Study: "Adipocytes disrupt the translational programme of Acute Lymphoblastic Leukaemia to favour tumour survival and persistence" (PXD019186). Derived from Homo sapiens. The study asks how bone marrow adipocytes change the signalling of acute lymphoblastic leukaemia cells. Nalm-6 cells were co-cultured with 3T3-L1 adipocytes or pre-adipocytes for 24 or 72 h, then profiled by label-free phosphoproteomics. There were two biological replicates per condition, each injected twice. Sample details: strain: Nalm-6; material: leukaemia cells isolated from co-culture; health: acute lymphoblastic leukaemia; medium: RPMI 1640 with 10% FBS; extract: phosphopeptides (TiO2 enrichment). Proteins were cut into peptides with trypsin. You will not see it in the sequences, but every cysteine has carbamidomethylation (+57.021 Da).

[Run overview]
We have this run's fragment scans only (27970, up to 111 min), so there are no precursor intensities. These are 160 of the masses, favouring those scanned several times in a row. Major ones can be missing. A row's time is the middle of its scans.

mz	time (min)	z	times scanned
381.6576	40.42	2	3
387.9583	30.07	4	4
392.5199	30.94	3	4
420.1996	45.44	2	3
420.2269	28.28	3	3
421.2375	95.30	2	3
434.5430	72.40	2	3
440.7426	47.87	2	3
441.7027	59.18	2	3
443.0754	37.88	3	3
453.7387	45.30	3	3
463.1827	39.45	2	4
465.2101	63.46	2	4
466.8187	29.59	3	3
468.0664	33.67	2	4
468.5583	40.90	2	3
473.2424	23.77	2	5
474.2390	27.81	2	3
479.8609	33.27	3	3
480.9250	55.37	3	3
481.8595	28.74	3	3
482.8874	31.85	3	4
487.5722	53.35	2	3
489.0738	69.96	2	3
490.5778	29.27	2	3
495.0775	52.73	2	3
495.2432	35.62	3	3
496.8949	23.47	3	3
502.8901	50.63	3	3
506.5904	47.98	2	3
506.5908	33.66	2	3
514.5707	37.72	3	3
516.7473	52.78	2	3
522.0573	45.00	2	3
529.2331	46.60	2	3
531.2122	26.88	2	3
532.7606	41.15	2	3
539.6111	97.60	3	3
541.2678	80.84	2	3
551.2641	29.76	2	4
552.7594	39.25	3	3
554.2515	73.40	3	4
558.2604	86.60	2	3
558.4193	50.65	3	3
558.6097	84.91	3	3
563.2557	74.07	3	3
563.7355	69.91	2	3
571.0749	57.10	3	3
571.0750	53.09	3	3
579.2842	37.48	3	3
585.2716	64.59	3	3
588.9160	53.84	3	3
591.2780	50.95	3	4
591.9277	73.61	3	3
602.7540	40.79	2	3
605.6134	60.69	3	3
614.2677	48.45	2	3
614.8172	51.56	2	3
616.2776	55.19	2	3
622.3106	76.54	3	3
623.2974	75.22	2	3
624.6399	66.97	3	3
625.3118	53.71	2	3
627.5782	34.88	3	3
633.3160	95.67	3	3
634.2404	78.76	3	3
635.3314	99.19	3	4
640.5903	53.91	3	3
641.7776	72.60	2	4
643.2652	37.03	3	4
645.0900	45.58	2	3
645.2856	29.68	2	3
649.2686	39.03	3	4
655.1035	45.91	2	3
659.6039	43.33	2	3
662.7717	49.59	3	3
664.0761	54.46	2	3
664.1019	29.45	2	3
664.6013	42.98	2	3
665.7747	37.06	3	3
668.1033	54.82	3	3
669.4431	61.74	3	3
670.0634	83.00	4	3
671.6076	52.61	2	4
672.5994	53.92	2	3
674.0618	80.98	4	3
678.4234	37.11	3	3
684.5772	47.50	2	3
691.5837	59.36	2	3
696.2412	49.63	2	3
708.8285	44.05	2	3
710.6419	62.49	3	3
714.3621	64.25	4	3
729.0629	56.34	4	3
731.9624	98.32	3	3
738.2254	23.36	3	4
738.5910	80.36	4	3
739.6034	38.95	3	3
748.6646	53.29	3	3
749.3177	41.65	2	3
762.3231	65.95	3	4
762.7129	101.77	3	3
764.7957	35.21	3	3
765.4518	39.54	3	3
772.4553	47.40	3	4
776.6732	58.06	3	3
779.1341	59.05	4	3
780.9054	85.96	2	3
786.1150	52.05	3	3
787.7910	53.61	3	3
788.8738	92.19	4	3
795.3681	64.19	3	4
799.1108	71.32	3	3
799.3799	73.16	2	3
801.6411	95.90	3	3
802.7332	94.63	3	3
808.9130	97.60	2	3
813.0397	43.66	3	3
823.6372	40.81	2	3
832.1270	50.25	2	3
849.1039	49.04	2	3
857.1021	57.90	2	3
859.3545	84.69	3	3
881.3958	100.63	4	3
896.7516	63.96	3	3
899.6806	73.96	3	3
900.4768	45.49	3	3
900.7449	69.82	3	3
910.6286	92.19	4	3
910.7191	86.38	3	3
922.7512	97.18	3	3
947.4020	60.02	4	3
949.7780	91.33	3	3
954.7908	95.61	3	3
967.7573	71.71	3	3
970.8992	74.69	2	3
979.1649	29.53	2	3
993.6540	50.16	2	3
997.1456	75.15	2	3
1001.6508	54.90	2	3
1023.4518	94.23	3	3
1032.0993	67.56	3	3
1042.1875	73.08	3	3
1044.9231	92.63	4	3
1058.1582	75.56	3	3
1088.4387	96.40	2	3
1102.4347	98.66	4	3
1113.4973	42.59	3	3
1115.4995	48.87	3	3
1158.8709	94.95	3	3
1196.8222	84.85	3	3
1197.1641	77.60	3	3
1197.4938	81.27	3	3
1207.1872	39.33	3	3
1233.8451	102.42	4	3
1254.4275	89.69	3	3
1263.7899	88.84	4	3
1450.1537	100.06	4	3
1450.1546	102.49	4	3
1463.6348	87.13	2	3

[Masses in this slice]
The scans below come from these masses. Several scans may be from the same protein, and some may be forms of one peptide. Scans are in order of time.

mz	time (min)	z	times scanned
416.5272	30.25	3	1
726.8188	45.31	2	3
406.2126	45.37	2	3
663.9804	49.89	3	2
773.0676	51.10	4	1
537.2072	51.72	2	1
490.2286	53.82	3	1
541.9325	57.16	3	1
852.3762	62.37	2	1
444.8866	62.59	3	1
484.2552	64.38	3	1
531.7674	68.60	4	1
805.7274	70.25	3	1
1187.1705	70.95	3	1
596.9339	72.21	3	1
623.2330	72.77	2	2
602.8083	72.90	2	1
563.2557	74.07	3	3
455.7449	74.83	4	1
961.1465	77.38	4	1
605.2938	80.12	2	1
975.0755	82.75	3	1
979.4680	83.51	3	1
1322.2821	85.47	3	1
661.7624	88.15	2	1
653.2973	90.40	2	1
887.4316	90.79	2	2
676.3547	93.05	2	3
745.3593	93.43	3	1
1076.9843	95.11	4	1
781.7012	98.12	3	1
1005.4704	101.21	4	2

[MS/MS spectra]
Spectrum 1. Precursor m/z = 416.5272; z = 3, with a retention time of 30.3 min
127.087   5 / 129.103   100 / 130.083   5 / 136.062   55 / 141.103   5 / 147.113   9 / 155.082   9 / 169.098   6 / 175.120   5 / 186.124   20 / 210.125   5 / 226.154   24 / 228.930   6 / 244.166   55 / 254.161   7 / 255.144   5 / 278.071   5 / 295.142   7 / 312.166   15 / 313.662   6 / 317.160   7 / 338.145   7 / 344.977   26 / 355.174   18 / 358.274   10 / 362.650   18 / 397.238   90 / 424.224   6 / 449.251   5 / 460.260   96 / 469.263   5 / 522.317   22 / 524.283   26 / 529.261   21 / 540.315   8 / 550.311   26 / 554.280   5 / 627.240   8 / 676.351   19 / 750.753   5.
Identified fragments: 147.113 y1 +K; 244.166 y2 +P; 627.240 y5 +SES[+79.9663]; 362.650 y6++ +P; 226.154 b2 +KP; 524.283 b6; 129.103 y1-H2O; 529.261 y5-H3PO4; 313.662 y6-H3PO4++; 449.251 b5-H2O
Top hit: KPGPSGPSES[+79.9663]PK (0.80); else KPGPSGPS[+79.9663]ESPK (0.10)
From: Chromosome alignment-maintaining phosphoprotein 1 (CHAMP1, Q96JM3)

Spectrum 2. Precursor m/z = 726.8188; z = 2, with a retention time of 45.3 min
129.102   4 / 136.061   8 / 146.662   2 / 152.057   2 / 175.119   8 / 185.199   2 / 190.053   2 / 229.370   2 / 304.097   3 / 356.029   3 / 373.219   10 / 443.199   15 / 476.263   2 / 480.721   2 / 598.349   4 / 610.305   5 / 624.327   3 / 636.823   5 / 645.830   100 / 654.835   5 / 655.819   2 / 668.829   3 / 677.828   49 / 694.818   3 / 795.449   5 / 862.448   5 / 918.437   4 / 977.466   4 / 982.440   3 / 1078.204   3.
Identified fragments: 175.119 y1 +R; 373.219 y3 +PT; 190.053 b1 +[+42.0106]-M[+15.9949]; 304.097 b2 +N; 480.721 y8-NH3++; 982.440 b9-H3PO4; 677.828 prec-H3PO4++; 694.818 prec-CH4SO++
Top hit: [+42.0106]-M[+15.9949]NTAPSRPS[+79.9663]PTR (0.70); else [+42.0106]-M[+15.9949]NTAPS[+79.9663]RPSPTR (0.15)
From: Nuclear receptor coactivator 5 (NCOA5, Q9HCD5)

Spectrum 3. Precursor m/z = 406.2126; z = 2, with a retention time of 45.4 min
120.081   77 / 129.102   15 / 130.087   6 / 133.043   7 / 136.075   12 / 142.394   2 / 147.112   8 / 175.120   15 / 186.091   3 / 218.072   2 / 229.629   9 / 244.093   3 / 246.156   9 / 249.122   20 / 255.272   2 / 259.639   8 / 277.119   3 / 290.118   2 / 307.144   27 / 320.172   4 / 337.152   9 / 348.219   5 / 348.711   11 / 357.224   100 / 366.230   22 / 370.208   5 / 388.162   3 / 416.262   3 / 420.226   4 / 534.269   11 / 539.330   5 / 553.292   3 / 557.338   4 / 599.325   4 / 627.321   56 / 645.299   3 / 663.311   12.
Identified fragments: nothing assigned
Top hit: unknown

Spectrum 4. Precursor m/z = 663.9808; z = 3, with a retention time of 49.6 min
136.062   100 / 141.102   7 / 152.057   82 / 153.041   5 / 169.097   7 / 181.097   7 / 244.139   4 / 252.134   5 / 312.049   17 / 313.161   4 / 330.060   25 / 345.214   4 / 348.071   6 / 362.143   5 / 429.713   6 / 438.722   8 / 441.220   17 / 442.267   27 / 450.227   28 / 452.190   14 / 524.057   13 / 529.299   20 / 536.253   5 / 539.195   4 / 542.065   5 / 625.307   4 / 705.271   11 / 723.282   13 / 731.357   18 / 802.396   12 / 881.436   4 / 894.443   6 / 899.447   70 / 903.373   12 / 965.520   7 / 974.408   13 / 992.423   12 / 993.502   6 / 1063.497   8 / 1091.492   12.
Identified fragments: 345.214 y3 +PTK; 442.267 y4 +P; 529.299 y5 +S; 731.357 y7 +SD; 802.396 y8 +A; 899.447 y9 +P; 450.227 y9++; 244.139 b2 +RS; 539.195 b4 +S[+79.9663]Q; 723.282 b6 +PS; 362.143 b6++; 992.423 b9 +PTA; 1091.492 b10 +V; 881.436 y9-H2O; 313.161 b3-H3PO4; 441.220 b4-H3PO4; 625.307 b6-H3PO4; 705.271 b6-H2O; 903.373 b8-H2O; 452.190 b8-H2O++; 894.443 b9-H3PO4; 974.408 b9-H2O; 993.502 b10-H3PO4; 1063.497 a10; 141.102 PA-CO internal; 169.097 PA internal
Top hit: RSS[+79.9663]QPSPTAVPASDSPPTK (0.55); else RS[+79.9663]SQPSPTAVPASDSPPTK (0.40)
From: MAP7 domain-containing protein 1 (MAP7D1, Q3KQU3)

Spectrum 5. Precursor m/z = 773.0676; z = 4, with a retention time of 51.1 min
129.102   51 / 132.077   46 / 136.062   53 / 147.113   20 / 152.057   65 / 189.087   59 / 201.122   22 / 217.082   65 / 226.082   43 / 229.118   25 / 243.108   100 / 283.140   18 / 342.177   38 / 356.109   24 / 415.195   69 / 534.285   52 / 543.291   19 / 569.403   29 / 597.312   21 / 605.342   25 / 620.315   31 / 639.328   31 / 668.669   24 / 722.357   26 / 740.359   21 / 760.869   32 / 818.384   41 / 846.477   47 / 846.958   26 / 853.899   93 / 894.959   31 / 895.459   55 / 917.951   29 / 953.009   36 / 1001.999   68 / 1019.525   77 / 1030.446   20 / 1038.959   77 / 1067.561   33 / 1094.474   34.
Identified fragments: 415.195 y4; 543.291 y5 +K; 1019.525 y9; 760.869 y13++; 818.384 y14++ +D; 853.899 y15++ +A; 243.108 b2 +NQ; 342.177 b3 +V; 1038.959 y19-H3PO4++; 226.082 b2-NH3; 283.140 PGQ internal; 605.342 PEIHK internal
Top hit: NQVEEDAEDS[+79.9663]GEADDEEKPEIHKPGQN (0.90)
From: WD repeat and HMG-box DNA-binding protein 1 (WDHD1, O75717)

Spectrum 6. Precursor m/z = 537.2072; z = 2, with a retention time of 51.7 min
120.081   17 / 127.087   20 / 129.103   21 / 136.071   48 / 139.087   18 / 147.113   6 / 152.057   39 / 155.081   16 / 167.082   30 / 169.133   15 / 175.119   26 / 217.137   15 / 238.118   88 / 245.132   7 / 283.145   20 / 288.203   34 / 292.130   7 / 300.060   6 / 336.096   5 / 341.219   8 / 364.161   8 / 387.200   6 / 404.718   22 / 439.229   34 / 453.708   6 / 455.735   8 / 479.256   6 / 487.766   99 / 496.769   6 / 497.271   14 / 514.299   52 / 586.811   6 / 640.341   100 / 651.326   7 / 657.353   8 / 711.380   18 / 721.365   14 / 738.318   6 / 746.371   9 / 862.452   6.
Identified fragments: 175.119 y1 +R; 288.203 y2 +L; 514.299 y4 +PE; 738.318 y6 +GS[+79.9663]; 453.708 y8++ +PA; 336.096 b3 +S[+79.9663]PA; 497.271 y4-NH3; 640.341 y6-H3PO4; 711.380 y7-H3PO4; 404.718 y8-H3PO4++; 167.082 b2-H3PO4; 238.118 b3-H3PO4
Top hit: S[+79.9663]PAGS[+79.9663]PELR (0.99)
From: Chromosome alignment-maintaining phosphoprotein 1 (CHAMP1, Q96JM3)

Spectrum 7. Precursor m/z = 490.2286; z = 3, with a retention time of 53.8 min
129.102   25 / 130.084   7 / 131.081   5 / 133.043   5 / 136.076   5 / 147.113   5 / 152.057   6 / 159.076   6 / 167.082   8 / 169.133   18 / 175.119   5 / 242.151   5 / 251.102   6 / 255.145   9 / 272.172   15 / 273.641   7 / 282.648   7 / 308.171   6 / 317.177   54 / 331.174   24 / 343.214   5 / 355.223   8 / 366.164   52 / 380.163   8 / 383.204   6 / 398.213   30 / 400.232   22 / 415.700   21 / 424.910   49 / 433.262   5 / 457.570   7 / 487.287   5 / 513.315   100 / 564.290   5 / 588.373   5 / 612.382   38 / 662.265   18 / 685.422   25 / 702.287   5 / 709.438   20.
Identified fragments: 175.119 y1 +R; 272.172 y2 +P; 400.232 y3 +Q; 513.315 y4 +L; 612.382 y5 +V; 709.438 y6 +P; 355.223 y6++; 255.145 y2-NH3; 383.204 y3-NH3; 398.213 b4-H3PO4; 662.265 b6-H3PO4; 380.163 b7-H3PO4++; 457.570 prec-H3PO4+++; 242.151 LQ internal
Top hit: ARST[+79.9663]PS[+79.9663]PVLQPR (0.70); else ARS[+79.9663]TPS[+79.9663]PVLQPR (0.25)
From: Histone-lysine N-methyltransferase, H3 lysine-79 specific (DOT1L, Q8TEK3)

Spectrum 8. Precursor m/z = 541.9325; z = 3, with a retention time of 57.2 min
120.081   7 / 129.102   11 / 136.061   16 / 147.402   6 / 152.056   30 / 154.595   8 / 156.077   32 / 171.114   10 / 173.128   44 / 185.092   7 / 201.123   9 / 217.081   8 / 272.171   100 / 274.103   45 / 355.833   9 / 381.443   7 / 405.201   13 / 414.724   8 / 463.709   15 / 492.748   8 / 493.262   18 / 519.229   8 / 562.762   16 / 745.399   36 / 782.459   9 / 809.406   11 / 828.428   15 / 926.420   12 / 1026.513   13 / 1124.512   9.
Identified fragments: 272.171 y2 +PR; 926.420 y7; 463.709 y7++; 1124.512 y9 +PT; 562.762 y9++; 201.123 b2 +IS; 828.428 y7-H3PO4; 414.724 y7-H3PO4++; 173.128 a2; 171.114 GL internal; 217.081 SE internal; 274.103 SEG internal
Top hit: ISEGLPTPTKM[+15.9949]T[+79.9663]PR (0.80); else ISEGLPTPT[+79.9663]KM[+15.9949]TPR (0.05)
From: Retinoblastoma-associated protein (RB1, P06400)

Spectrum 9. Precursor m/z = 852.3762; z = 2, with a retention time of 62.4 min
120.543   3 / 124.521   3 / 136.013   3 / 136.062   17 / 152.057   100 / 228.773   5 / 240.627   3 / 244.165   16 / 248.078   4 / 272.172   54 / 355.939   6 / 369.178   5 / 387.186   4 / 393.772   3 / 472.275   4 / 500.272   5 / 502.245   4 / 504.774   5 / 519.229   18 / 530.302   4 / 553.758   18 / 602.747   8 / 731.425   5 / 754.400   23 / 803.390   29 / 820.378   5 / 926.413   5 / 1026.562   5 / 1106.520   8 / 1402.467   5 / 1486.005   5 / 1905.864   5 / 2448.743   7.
Identified fragments: 272.172 y2 +PR; 926.413 y7; 602.747 y9++ +PT[+79.9663]; 387.186 b4; 500.272 b5 +L; 502.245 y4-H3PO4; 553.758 y9-H3PO4++; 369.178 b4-H2O; 472.275 a5; 803.390 prec-H3PO4++; 820.378 prec-CH4SO++
Top hit: ISEGLPT[+79.9663]PTKM[+15.9949]T[+79.9663]PR (0.90)
From: Retinoblastoma-associated protein (RB1, P06400)

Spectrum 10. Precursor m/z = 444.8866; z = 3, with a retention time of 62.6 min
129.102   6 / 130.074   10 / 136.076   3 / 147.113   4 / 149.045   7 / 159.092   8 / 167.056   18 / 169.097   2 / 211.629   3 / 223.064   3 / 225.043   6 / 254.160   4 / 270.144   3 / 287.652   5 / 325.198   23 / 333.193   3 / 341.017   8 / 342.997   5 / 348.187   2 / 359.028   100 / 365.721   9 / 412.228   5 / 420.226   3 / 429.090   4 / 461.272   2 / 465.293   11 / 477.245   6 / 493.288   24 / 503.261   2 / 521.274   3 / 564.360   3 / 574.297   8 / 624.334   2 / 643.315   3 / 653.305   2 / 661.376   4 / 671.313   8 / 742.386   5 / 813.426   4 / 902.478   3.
Identified fragments: 147.113 y1 +K; 333.193 y2 +W; 420.226 y3 +S; 477.245 y4 +G; 574.297 y5 +P; 287.652 y5++; 254.160 b2 +RP; 325.198 b3 +A; 211.629 b4++ +P; 493.288 b5 +A; 129.102 y1-H2O; 643.315 y6-H3PO4; 742.386 y7-H3PO4; 813.426 y8-H3PO4; 661.376 b7-H3PO4; 902.478 b10-H3PO4; 465.293 a5; 412.228 prec-H3PO4+++; 159.092 W immonium
Top hit: RPAPAVS[+79.9663]PGSWK (0.99)
From: Chromosome alignment-maintaining phosphoprotein 1 (CHAMP1, Q96JM3)

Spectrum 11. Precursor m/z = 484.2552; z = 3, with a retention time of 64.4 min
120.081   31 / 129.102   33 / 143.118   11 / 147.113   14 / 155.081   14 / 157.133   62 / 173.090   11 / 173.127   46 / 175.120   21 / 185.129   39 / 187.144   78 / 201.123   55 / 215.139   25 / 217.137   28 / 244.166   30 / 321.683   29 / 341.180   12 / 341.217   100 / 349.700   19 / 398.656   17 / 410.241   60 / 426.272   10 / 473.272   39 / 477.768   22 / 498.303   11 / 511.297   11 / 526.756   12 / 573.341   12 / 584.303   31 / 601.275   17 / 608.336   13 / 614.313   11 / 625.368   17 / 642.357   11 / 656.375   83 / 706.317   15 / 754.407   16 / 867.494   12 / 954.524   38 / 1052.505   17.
Identified fragments: 147.113 y1 +K; 244.166 y2 +P; 341.217 y3 +P; 1052.505 y9; 526.756 y9++; 185.129 b2 +IA; 129.102 y1-H2O; 410.241 y4-H3PO4; 625.368 y6-H3PO4; 706.317 y6-NH3; 754.407 y7-H3PO4; 867.494 y8-H3PO4; 954.524 y9-H3PO4; 477.768 y9-H3PO4++; 157.133 a2; 173.127 IS-CO internal; 187.144 TI-CO internal; 201.123 IS internal; 215.139 TI internal
Top hit: IATISLESKS[+79.9663]PPK (0.85); else IATISLES[+79.9663]KSPPK (0.10)
From: Histone-lysine N-methyltransferase, H3 lysine-79 specific (DOT1L, Q8TEK3)

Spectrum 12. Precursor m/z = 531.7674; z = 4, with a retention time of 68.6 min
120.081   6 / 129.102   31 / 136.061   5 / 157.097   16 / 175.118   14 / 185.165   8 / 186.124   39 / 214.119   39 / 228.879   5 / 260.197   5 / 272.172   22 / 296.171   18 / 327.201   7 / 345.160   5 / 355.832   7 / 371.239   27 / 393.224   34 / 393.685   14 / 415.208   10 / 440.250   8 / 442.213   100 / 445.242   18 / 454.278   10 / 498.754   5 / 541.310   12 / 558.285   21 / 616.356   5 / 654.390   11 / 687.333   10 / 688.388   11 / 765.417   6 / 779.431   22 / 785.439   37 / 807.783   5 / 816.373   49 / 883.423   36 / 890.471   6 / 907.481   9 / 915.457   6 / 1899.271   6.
Identified fragments: 175.118 y1 +R; 371.239 y3 +PV; 186.124 y3++; 345.160 y5++ +HT[+79.9663]; 393.685 y6++ +P; 883.423 y7 +P; 442.213 y7++; 498.754 y8++ +I; 558.285 b5; 687.333 b6 +E; 816.373 b7 +E; 915.457 b8 +V; 454.278 y4-H3PO4; 296.171 y5-H3PO4++; 688.388 y6-H3PO4; 785.439 y7-H3PO4; 393.224 y7-H3PO4++; 214.119 VN internal; 327.201 NVI internal
Top hit: KSNLDEEVNVIPPHT[+79.9663]PVR (0.99)
From: Retinoblastoma-associated protein (RB1, P06400)

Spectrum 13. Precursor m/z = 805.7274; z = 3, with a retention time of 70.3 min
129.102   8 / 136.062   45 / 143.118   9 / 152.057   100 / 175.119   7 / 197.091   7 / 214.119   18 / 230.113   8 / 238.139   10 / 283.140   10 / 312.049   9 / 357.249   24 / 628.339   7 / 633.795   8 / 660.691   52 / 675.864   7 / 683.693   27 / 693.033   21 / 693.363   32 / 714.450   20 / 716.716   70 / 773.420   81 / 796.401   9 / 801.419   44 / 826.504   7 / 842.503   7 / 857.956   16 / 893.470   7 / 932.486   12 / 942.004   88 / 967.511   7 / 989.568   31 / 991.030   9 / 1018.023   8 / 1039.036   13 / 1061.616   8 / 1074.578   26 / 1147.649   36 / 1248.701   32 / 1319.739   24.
Identified fragments: 357.249 y3 +PLK; 714.450 y6 +TQK; 842.503 y7 +Q; 989.568 y8 +F; 1147.649 y10 +SA; 1248.701 y11 +T; 1319.739 y12 +A; 967.511 y18++; 1018.023 y19++ +T; 214.119 b2 +VN; 129.102 y1-H2O; 197.091 b2-NH3; 283.140 b3-H3PO4
Top hit: VNS[+79.9663]TANAETQATSAFQTQKPLK (0.75); else VNST[+79.9663]ANAETQATSAFQTQKPLK (0.10)
From: Retinoblastoma-associated protein (RB1, P06400)

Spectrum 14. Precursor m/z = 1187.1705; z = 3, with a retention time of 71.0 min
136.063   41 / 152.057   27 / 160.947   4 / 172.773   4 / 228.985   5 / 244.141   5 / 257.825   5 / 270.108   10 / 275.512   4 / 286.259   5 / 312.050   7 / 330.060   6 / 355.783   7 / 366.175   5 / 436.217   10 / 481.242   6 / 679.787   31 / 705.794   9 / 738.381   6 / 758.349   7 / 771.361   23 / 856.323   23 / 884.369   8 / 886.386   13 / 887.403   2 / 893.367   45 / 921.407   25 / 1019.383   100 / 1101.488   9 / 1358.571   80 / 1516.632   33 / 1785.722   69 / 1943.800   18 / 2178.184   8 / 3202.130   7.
Identified fragments: 436.217 y4; 771.361 y7 +TSF; 886.386 y8 +D; 1101.488 y10 +SQ; 1358.571 y12 +PC; 679.787 y12++; 1516.632 y14 +GT; 1785.722 y17 +PGN[+0.9840]; 893.367 y17++; 1943.800 y19 +GT; 244.141 b2 +RS; 856.323 b8; 1019.383 b9 +Y; 884.369 y17-H2O++; 758.349 b8-H3PO4; 921.407 b9-H3PO4; 270.108 PGN[+0.9840] internal
Top hit: RSS[+79.9663]SDTAAYPAGTTAVGTPGN[+0.9840]GTPCSQDTSFSSSR (0.90)
From: Histone-lysine N-methyltransferase SETD1A (SETD1A, O15047)

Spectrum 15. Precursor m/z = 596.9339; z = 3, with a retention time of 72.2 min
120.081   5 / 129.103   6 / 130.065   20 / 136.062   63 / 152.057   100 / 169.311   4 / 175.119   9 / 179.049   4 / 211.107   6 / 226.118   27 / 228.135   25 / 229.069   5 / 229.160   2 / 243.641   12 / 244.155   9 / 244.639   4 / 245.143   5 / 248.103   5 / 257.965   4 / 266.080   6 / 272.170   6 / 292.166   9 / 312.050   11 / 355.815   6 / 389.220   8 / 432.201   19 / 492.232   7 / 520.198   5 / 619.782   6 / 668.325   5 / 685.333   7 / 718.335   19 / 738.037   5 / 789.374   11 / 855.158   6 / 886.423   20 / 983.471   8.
Identified fragments: 175.119 y1 +R; 432.201 y3 +PC; 718.335 y6 +GTQ; 789.374 y7 +A; 886.423 y8 +P; 983.471 y9 +P; 492.232 y9++; 228.135 b2 +VQ; 619.782 y11-H3PO4++; 211.107 b2-NH3; 226.118 PAG internal
Top hit: VQPQWS[+79.9663]PPAGTQPCR (0.99)
From: Isoform 3 of Cysteine--tRNA ligase, cytoplasmic (CARS1, P49589-3) (or a close relative)

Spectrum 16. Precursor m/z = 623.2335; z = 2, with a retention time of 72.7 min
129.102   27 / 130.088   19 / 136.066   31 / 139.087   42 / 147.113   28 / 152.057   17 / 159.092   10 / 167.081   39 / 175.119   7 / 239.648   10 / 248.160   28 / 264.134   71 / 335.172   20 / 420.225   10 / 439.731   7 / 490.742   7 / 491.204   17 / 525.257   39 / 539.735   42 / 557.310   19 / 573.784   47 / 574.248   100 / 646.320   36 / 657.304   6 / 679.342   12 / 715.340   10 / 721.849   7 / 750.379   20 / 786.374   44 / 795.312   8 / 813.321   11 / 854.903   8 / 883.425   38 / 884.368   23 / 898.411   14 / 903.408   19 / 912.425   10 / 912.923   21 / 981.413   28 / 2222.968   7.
Identified fragments: 147.113 y1 +K; 420.225 y3 +SW; 646.320 y5 +PE; 813.321 y6 +S[+79.9663]; 884.368 y7 +A; 981.413 y8 +P; 491.204 y8++; 539.735 y9++ +P; 129.102 y1-H2O; 130.088 y1-NH3; 715.340 y6-H3PO4; 795.312 y6-H2O; 786.374 y7-H3PO4; 883.425 y8-H3PO4; 490.742 y9-H3PO4++; 167.081 b2-H3PO4; 264.134 b3-H3PO4; 335.172 b4-H3PO4; 574.248 prec-H3PO4++; 159.092 W immonium
Top hit: S[+79.9663]PPAS[+79.9663]PESWK (0.99)
From: Chromosome alignment-maintaining phosphoprotein 1 (CHAMP1, Q96JM3)

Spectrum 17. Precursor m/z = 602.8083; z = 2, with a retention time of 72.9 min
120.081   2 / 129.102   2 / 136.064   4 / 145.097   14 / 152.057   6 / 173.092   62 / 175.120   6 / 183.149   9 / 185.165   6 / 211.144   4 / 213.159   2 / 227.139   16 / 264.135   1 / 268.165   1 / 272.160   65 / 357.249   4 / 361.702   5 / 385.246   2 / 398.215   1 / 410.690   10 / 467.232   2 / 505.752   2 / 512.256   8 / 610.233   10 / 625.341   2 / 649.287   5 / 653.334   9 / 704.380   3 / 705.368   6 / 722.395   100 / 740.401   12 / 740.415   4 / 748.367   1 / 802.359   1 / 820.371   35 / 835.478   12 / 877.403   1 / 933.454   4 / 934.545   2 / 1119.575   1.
Identified fragments: 175.120 y1 +R; 610.233 y5; 820.371 y7 +PI; 410.690 y7++; 467.232 y8++ +I; 173.092 b2 +TA; 272.160 b3 +V; 385.246 b4 +I; 933.454 b9; 398.215 y4-H3PO4; 512.256 y5-H3PO4; 625.341 y6-H3PO4; 722.395 y7-H3PO4; 802.359 y7-H2O; 361.702 y7-H3PO4++; 934.545 y9-H3PO4; 145.097 a2; 357.249 a4; 183.149 IP-CO internal; 185.165 VI-CO internal; 211.144 IP internal; 213.159 VI internal
Top hit: TAVIPINGS[+79.9663]PR (0.99)
From: Retinoblastoma-associated protein (RB1, P06400)

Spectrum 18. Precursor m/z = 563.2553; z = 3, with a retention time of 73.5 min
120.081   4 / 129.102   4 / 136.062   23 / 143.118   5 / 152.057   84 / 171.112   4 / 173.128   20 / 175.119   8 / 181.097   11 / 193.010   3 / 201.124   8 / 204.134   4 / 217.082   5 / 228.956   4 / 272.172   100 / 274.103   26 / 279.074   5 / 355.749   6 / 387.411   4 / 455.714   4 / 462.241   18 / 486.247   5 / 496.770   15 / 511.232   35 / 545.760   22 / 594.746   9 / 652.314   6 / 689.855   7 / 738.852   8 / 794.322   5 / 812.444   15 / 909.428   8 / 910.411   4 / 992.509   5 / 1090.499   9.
Identified fragments: 175.119 y1 +R; 272.172 y2 +P; 455.714 y7++; 594.746 y9++ +PT[+79.9663]; 201.124 b2 +IS; 486.247 y4-H3PO4; 812.444 y7-H3PO4; 545.760 y9-H3PO4++; 738.852 y13-H3PO4++; 173.128 a2; 143.118 GL-CO internal; 171.112 GL internal; 217.082 SE internal; 274.103 SEG internal; 279.074 PT[+79.9663] internal
Top hit: ISEGLPT[+79.9663]PTKMT[+79.9663]PR (0.95)
From: Retinoblastoma-associated protein (RB1, P06400)

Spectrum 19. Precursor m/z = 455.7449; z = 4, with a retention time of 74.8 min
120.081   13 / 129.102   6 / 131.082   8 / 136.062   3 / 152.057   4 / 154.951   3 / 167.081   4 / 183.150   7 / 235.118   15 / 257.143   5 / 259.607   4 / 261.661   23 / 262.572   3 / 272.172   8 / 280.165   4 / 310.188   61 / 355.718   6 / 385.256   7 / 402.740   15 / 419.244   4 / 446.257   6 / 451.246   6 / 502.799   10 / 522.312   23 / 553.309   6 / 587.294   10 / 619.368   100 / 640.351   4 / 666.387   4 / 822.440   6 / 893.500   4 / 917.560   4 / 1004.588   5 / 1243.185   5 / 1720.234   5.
Identified fragments: 272.172 y2 +PR; 385.256 y3 +I; 522.312 y4 +H; 261.661 y4++; 619.368 y5 +P; 310.188 y5++; 257.143 b5++; 822.440 y14-H2O++; 131.082 a2; 451.246 prec-H2O++++; 235.118 PH internal
Top hit: ASTRPPTLS[+79.9663]PIPHIPR (0.80); else ASTRPPT[+79.9663]LSPIPHIPR (0.10)
From: Retinoblastoma-associated protein (RB1, P06400)

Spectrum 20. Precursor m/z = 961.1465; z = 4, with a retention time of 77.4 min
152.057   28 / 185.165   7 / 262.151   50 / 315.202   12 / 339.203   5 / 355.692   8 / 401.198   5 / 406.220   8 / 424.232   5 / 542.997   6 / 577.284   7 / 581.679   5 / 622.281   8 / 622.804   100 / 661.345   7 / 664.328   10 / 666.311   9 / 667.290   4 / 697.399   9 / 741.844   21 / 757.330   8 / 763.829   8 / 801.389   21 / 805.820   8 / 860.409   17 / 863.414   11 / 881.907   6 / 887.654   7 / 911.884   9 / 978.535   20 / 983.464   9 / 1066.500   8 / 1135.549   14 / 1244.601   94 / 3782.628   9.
Identified fragments: 262.151 y2 +SR; 577.284 y5 +SLD; 664.328 y6 +S; 801.389 y7 +H; 401.198 y7++; 1244.601 y11; 622.804 y11++; 1135.549 y21++; 983.464 y9-NH3; 424.232 b4-H3PO4
Top hit: TS[+79.9663]PRPAS[+79.9663]PARS[+79.9663]GS[+79.9663]PAPETTNESVPFAQHSSLDSR (0.40); else T[+79.9663]SPRPAS[+79.9663]PARS[+79.9663]GS[+79.9663]PAPETTNESVPFAQHSSLDSR (0.10)
From: Histone-lysine N-methyltransferase SETD1A (SETD1A, O15047), if the peptide is right

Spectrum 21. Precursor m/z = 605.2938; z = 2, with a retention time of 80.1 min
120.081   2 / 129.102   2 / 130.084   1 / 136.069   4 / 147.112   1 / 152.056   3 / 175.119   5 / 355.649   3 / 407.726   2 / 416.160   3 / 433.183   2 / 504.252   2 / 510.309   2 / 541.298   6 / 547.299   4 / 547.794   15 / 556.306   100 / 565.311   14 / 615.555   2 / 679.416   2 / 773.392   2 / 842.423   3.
Identified fragments: nothing assigned
Top hit: no peptide assigned

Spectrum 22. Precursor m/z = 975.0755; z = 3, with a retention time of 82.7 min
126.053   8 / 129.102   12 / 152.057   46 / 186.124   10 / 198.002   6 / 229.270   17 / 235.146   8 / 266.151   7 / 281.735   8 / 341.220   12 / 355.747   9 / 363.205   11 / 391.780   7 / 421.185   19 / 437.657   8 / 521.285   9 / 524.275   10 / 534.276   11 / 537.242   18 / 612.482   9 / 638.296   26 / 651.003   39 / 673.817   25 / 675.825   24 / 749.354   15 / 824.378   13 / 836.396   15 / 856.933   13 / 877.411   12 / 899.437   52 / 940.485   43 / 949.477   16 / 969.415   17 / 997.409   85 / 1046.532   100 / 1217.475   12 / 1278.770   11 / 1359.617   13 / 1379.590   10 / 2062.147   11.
Identified fragments: 421.185 y4; 534.276 y5 +L; 749.354 y8 +GSA; 836.396 y9 +S; 949.477 y10 +L; 1046.532 y11 +P; 537.242 b6; 997.409 b10; 1359.617 b14; 129.102 y1-H2O; 186.124 y2-H2O; 1379.590 y14-H3PO4; 899.437 b10-H3PO4; 969.415 prec-NH3+++; 266.151 PPA internal; 363.205 PPPA internal
Top hit: GGPTSHPS[+79.9663]PVPPPASS[+79.9663]PS[+79.9663]PLSGSALCGGK (0.75); else GGPTSHPS[+79.9663]PVPPPAS[+79.9663]S[+79.9663]PSPLSGSALCGGK (0.10); else GGPTSHPS[+79.9663]PVPPPAS[+79.9663]SPS[+79.9663]PLSGSALCGGK (0.05)
From: Transcription initiation factor TFIID subunit 6 (TAF6, P49848)

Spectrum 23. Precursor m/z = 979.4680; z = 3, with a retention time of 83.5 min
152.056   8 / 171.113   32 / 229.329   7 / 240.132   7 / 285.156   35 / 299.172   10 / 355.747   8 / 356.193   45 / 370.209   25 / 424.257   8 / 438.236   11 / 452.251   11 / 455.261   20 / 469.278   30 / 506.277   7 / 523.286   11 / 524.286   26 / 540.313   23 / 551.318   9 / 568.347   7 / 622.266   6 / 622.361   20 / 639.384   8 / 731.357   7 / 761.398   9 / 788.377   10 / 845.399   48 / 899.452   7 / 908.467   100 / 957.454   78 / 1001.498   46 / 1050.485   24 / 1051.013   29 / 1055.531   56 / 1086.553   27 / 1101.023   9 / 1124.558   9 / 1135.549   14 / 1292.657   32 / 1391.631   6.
Identified fragments: 731.357 y6; 788.377 y7 +G; 845.399 y8 +G; 1055.531 y10 +PI; 171.113 b2 +VA; 455.261 b5 +VNA; 568.347 b6 +L; 639.384 b7 +A; 1124.558 y11-H3PO4; 1292.657 y13-H3PO4; 957.454 y19-H3PO4++; 1050.485 y21-H3PO4++; 1135.549 y23-H3PO4++; 438.236 b5-NH3; 551.318 b6-NH3; 622.361 b7-NH3; 285.156 AVN internal; 299.172 NAL internal; 356.193 AVNA internal; 370.209 NALA internal; 523.286 PIGGPT internal; 524.286 PIGGPT internal M+1
Top hit: VAVNALAVGEPGTAS[+79.9663]KPAS[+79.9663]PIGGPTQEEK as its M+1 isotope (0.65); else VAVNALAVGEPGT[+79.9663]ASKPAS[+79.9663]PIGGPTQEEK as its M+1 isotope (0.25)
From: E1A-binding protein p400 (EP400, Q96L91)

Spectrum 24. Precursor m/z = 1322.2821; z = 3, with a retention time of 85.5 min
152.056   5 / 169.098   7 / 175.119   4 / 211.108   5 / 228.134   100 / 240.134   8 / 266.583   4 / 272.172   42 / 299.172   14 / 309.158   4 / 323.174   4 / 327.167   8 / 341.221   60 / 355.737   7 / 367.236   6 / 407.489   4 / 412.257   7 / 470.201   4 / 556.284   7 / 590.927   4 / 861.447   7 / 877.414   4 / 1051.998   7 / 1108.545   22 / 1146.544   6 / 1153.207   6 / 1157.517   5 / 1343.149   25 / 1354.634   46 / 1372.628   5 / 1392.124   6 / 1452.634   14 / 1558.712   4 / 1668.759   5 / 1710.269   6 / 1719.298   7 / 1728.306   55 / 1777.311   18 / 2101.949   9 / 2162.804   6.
Identified fragments: 175.119 y1 +R; 272.172 y2 +P; 1452.634 y13; 1777.311 y34++; 228.134 b2 +LN; 341.221 b3 +L; 412.257 b4 +A; 556.284 y5-H3PO4; 1354.634 y13-H3PO4; 2101.949 y19-NH3; 1728.306 y34-H3PO4++; 211.108 b2-NH3; 169.098 AP internal; 240.134 APA internal; 299.172 NLA internal; 309.158 NPP internal; 470.201 PSGNN internal
Top hit: LNLAPAATTSNEPSGNNPPTHLSLDPTNAENTASQS[+79.9663]PR (0.50); else LNLAPAATTSNEPSGNNPPTHLSLDPTNAENTAS[+79.9663]QSPR (0.05)
From: Death domain-associated protein 6 (DAXX, Q9UER7), if the peptide is right

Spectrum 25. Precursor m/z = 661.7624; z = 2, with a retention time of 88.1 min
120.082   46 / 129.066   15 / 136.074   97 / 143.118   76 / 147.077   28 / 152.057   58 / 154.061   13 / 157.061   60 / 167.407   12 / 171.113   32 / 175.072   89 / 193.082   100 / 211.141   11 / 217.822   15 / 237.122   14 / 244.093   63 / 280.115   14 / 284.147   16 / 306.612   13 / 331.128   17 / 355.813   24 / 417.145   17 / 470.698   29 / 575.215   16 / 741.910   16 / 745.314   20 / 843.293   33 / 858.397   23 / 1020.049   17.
Identified fragments: 193.082 y2 +SS; 280.115 y3 +S; 171.113 b2 +GL; 843.293 b8; 175.072 y2-H2O; 745.314 b8-H3PO4; 858.397 b9-H3PO4; 143.118 a2
Top hit: GLSAS[+79.9663]TMDLSSSS (0.50); else GLSAST[+79.9663]MDLSSSS (0.20); else GLS[+79.9663]ASTMDLSSSS (0.20)
From: Kinesin light chain 4 (KLC4, Q9NSK0)

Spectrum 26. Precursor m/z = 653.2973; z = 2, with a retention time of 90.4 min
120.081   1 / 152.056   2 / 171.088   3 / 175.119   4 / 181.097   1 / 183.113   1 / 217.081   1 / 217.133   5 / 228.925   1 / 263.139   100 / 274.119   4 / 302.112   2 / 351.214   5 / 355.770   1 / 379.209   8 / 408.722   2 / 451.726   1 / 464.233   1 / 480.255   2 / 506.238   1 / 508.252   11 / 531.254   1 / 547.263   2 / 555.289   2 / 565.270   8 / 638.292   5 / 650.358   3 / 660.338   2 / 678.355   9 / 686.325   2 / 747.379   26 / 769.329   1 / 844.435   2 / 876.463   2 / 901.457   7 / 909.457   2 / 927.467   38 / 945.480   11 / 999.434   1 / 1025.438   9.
Identified fragments: 263.139 y2 +PF; 379.209 b4; 508.252 b5 +E; 565.270 b6 +G; 678.355 b7 +L; 547.263 b6-H2O; 747.379 b8-H3PO4; 844.435 b9-H3PO4; 945.480 b10-H3PO4; 1025.438 b10-H2O; 351.214 a4; 480.255 a5; 650.358 a7; 120.081 F immonium
Top hit: LGAHEGLS[+79.9663]PTPF (0.98)
From: Transcription factor 12 (TCF12, Q99081)

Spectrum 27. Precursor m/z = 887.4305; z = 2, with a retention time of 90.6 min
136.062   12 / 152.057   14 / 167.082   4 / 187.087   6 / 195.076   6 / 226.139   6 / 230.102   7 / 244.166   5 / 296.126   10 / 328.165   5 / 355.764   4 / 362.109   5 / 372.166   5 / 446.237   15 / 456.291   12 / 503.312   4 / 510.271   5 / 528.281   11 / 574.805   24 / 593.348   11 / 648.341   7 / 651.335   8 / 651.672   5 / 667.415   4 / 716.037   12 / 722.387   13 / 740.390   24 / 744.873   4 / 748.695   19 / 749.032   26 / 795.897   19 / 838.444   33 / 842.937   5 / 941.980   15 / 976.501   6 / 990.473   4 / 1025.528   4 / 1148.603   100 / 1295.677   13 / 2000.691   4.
Identified fragments: 456.291 y4; 593.348 y5 +H; 722.387 y6 +E; 1148.603 y10; 574.805 y10++; 1295.677 y11 +F; 648.341 y11++; 528.281 b5-H3PO4; 838.444 prec-H3PO4++
Top hit: LS[+79.9663]PTFPESIEHPLAR (0.80); else LSPT[+79.9663]FPESIEHPLAR (0.10)
From: RNA-binding E3 ubiquitin-protein ligase MEX3C (MEX3C, Q5U5Q3)

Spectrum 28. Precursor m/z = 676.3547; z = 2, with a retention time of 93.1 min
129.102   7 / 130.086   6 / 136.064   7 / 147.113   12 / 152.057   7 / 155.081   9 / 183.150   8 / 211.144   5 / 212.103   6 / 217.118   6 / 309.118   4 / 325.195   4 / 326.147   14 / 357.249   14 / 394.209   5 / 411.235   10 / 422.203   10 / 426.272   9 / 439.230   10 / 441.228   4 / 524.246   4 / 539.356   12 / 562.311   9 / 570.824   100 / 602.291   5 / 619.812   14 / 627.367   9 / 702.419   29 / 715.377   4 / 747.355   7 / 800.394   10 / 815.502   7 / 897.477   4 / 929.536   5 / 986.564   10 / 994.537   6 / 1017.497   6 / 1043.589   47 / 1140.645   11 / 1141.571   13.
Identified fragments: 147.113 y1 +K; 357.249 y3 +PL; 524.246 y4 +S[+79.9663]; 800.394 y6 +YI; 1141.571 y10; 619.812 y11++ +P; 211.144 b2 +IP; 439.230 b5 +GGN; 715.377 b7 +IY; 129.102 y1-H2O; 130.086 y1-NH3; 426.272 y4-H3PO4; 539.356 y5-H3PO4; 702.419 y6-H3PO4; 815.502 y7-H3PO4; 929.536 y8-H3PO4; 986.564 y9-H3PO4; 1043.589 y10-H3PO4; 1140.645 y11-H3PO4; 570.824 y11-H3PO4++; 422.203 b5-NH3; 897.477 b9-H3PO4; 994.537 b10-H3PO4; 183.150 a2; 411.235 a5; 627.367 prec-H3PO4++; 155.081 PG internal; 212.103 PGG internal; 326.147 PGGN internal; 602.291 PGGNIY internal
Top hit: IPGGNIYIS[+79.9663]PLK (0.99)
From: Retinoblastoma-associated protein (RB1, P06400)

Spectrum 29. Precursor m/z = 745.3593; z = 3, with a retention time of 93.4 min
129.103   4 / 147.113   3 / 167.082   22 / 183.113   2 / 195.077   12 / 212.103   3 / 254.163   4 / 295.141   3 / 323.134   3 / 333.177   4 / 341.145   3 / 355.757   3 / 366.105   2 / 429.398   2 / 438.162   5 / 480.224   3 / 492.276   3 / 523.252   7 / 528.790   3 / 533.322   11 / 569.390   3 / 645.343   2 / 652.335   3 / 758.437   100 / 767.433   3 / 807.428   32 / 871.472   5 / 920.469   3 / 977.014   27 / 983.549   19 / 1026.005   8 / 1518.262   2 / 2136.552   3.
Identified fragments: 147.113 y1 +K; 333.177 y3 +GE; 758.437 y7; 983.549 y10 +PGA; 492.276 y10++; 807.428 y15++; 129.103 y1-H2O; 920.469 y17-NH3++; 183.113 b2-H3PO4; 523.252 b5-H3PO4; 254.163 PR internal; 341.145 PQD internal
Top hit: LS[+79.9663]PQDPRPLS[+79.9663]PGALQLAGEK (0.90)
From: Histone-lysine N-methyltransferase, H3 lysine-79 specific (DOT1L, Q8TEK3)

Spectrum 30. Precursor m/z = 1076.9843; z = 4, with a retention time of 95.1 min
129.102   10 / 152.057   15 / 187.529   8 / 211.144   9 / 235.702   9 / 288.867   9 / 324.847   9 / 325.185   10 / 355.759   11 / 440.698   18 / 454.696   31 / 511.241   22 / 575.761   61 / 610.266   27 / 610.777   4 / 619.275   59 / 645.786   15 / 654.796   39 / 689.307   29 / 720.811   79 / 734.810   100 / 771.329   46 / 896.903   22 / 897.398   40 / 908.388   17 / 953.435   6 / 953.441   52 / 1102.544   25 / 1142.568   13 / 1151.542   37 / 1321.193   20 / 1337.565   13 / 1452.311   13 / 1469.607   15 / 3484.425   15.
Identified fragments: 1337.565 y10; 771.329 b7; 908.388 b8 +H; 454.696 b8++; 511.241 b9++ +L; 575.761 b10++ +E; 619.275 b11++ +S; 654.796 b12++ +A; 734.810 b13++ +C; 896.903 b16++ +PLN; 953.441 b17++ +L; 129.102 y1-H2O; 1151.542 y20-H3PO4++; 610.266 b11-H2O++; 645.786 b12-H2O++; 211.144 PL internal; 325.185 PLN internal; 897.398 b16++ M+1
Top hit: DREGPTDHLESACPLNLPLQN[+0.9840]NHTAADMY[+79.9663]LS[+79.9663]PVRSPK (0.40); else DREGPTDHLESACPLNLPLQNN[+0.9840]HTAADMY[+79.9663]LS[+79.9663]PVRSPK (0.40); else DREGPTDHLESACPLNLPLQ[+0.9840]NNHTAADMY[+79.9663]LS[+79.9663]PVRSPK (0.10)
From: Retinoblastoma-associated protein (RB1, P06400)

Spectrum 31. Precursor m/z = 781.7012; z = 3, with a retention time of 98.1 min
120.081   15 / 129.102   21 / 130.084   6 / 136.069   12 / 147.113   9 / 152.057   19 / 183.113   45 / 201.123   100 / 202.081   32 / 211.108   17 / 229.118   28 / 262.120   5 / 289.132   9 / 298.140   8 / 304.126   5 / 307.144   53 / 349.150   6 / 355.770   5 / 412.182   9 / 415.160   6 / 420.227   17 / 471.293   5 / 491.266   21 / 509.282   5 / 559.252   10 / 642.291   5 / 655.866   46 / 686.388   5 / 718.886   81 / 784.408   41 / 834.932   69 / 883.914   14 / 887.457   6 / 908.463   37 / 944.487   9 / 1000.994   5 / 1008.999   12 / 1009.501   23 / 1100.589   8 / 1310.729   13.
Identified fragments: 147.113 y1 +K; 307.144 y2 +C; 420.227 y3 +L; 491.266 y4 +A; 887.457 y8; 944.487 y9 +G; 1100.589 y10 +R; 1310.729 y12 +PL; 655.866 y12++; 883.914 y16++; 229.118 b2 +EV; 129.102 y1-H2O; 130.084 y1-NH3; 289.132 y2-H2O; 718.886 y14-H3PO4++; 784.408 y15-H3PO4++; 834.932 y16-H3PO4++; 908.463 y17-H3PO4++; 1008.999 y19-H3PO4++; 211.108 b2-H2O; 298.140 b3-H2O; 412.182 b4-H2O; 559.252 b5-H2O; 201.123 a2; 202.081 SN internal; 262.120 NF internal; 349.150 SNF internal; 120.081 F immonium; 1009.501 y19-H3PO4++ M+1
Top hit: EVSNFTMGS[+79.9663]PLRGPGLEALCK (0.99)
From: Transcription regulator protein BACH2 (BACH2, Q9BYV9)

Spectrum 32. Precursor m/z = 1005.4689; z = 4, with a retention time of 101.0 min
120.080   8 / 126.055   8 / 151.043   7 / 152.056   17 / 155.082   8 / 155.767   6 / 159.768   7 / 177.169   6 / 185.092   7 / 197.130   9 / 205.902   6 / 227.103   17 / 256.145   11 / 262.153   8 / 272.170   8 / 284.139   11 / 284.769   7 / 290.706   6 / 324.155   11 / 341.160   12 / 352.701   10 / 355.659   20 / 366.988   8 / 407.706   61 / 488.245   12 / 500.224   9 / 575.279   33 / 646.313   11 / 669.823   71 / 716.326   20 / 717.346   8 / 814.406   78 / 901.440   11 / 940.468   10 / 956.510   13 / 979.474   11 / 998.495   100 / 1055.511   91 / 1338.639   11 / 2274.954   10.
Identified fragments: 262.153 y2 +SR; 488.245 y4 +PE; 575.279 y5 +S; 646.313 y6 +A; 717.346 y7 +A; 814.406 y8 +P; 407.706 y8++; 901.440 y9 +S; 998.495 y10 +P; 1055.511 y11 +G; 1338.639 y13 +PW; 669.823 y13++; 500.224 b4; 940.468 b8; 979.474 b9-H2O; 155.082 GP internal; 185.092 PS internal; 197.130 PV internal; 227.103 PE internal; 256.145 PW-CO internal; 284.139 PW internal; 324.155 PEP internal; 341.160 PWG internal; 120.080 F immonium
Top hit: QSHFPETLGPPSASS[+79.9663]PESPVLAASPEPWGPSPAASPESR (0.25); else QSHFPETLGPPSASSPES[+79.9663]PVLAASPEPWGPSPAASPESR (0.25); else QSHFPETLGPPSASSPESPVLAAS[+79.9663]PEPWGPSPAASPESR (0.20); else QSHFPETLGPPSAS[+79.9663]SPESPVLAASPEPWGPSPAASPESR (0.05)
From: Chromosome alignment-maintaining phosphoprotein 1 (CHAMP1, Q96JM3), if the peptide is right

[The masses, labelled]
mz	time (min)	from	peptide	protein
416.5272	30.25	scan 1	KPGPSGPSES[+79.9663]PK (site uncertain)	CHAMP1
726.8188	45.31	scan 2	[+42.0106]-M[+15.9949]NTAPSRPS[+79.9663]PTR (site uncertain)	NCOA5
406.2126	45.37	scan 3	unknown	-
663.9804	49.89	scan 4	RSS[+79.9663]QPSPTAVPASDSPPTK (site uncertain)	MAP7D1
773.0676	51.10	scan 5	NQVEEDAEDS[+79.9663]GEADDEEKPEIHKPGQN	WDHD1
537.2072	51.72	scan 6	S[+79.9663]PAGS[+79.9663]PELR	CHAMP1
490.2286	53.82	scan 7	ARST[+79.9663]PS[+79.9663]PVLQPR (site uncertain)	DOT1L
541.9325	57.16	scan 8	ISEGLPTPTKM[+15.9949]T[+79.9663]PR (site uncertain)	RB1
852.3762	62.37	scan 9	ISEGLPT[+79.9663]PTKM[+15.9949]T[+79.9663]PR	RB1
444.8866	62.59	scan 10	RPAPAVS[+79.9663]PGSWK	CHAMP1
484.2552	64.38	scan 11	IATISLESKS[+79.9663]PPK (site uncertain)	DOT1L
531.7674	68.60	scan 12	KSNLDEEVNVIPPHT[+79.9663]PVR	RB1
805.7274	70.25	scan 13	VNS[+79.9663]TANAETQATSAFQTQKPLK (site uncertain)	RB1
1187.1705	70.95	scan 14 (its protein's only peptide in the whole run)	RSS[+79.9663]SDTAAYPAGTTAVGTPGN[+0.9840]GTPCSQDTSFSSSR	SETD1A (rests on one peptide)
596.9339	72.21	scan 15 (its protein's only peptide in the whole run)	VQPQWS[+79.9663]PPAGTQPCR	CARS1 (or a close relative) (rests on one peptide)
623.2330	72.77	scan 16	S[+79.9663]PPAS[+79.9663]PESWK	CHAMP1
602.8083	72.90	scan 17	TAVIPINGS[+79.9663]PR	RB1
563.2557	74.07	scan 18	ISEGLPT[+79.9663]PTKMT[+79.9663]PR	RB1
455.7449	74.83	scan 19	ASTRPPTLS[+79.9663]PIPHIPR (site uncertain)	RB1
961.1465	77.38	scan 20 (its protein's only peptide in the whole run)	TS[+79.9663]PRPAS[+79.9663]PARS[+79.9663]GS[+79.9663]PAPETTNESVPFAQHSSLDSR (only a guess)	SETD1A, if the peptide is right (rests on one peptide)
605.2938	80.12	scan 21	unknown	-
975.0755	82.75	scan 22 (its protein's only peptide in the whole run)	GGPTSHPS[+79.9663]PVPPPASS[+79.9663]PS[+79.9663]PLSGSALCGGK (site uncertain)	TAF6 (rests on one peptide)
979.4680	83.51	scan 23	VAVNALAVGEPGTAS[+79.9663]KPAS[+79.9663]PIGGPTQEEK as its M+1 isotope (site uncertain)	EP400
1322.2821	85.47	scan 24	LNLAPAATTSNEPSGNNPPTHLSLDPTNAENTASQS[+79.9663]PR (uncertain)	DAXX, if the peptide is right
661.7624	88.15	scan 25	GLSAS[+79.9663]TMDLSSSS (site uncertain)	KLC4
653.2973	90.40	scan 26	LGAHEGLS[+79.9663]PTPF	TCF12
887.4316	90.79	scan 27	LS[+79.9663]PTFPESIEHPLAR (site uncertain)	MEX3C
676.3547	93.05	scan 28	IPGGNIYIS[+79.9663]PLK	RB1
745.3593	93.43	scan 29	LS[+79.9663]PQDPRPLS[+79.9663]PGALQLAGEK	DOT1L
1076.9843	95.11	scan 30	DREGPTDHLESACPLNLPLQN[+0.9840]NHTAADMY[+79.9663]LS[+79.9663]PVRSPK (uncertain)	RB1
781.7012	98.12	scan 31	EVSNFTMGS[+79.9663]PLRGPGLEALCK	BACH2
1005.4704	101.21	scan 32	QSHFPETLGPPSASS[+79.9663]PESPVLAASPEPWGPSPAASPESR (only a guess)	CHAMP1, if the peptide is right

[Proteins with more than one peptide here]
- Scans 1, 6, 10 and 16: 4 peptides of Chromosome alignment-maintaining phosphoprotein 1 (CHAMP1, Q96JM3). These scans cover residues 302-313, 382-391, 432-440 and 498-509 of its 812 residues. Scan 32 may belong here too.
- Scans 7, 11 and 29: 3 peptides of Histone-lysine N-methyltransferase, H3 lysine-79 specific (DOT1L, Q8TEK3). These scans cover residues 825-844, 897-908 and 1204-1216 of its 1537 residues.
- Scans 8, 9, 12, 13, 17, 18, 19, 28 and 30: 7 peptides of Retinoblastoma-associated protein (RB1, P06400). These scans cover residues 241-251, 359-376, 578-614, 622-643, 772-787, 799-810 and 815-828 of its 928 residues.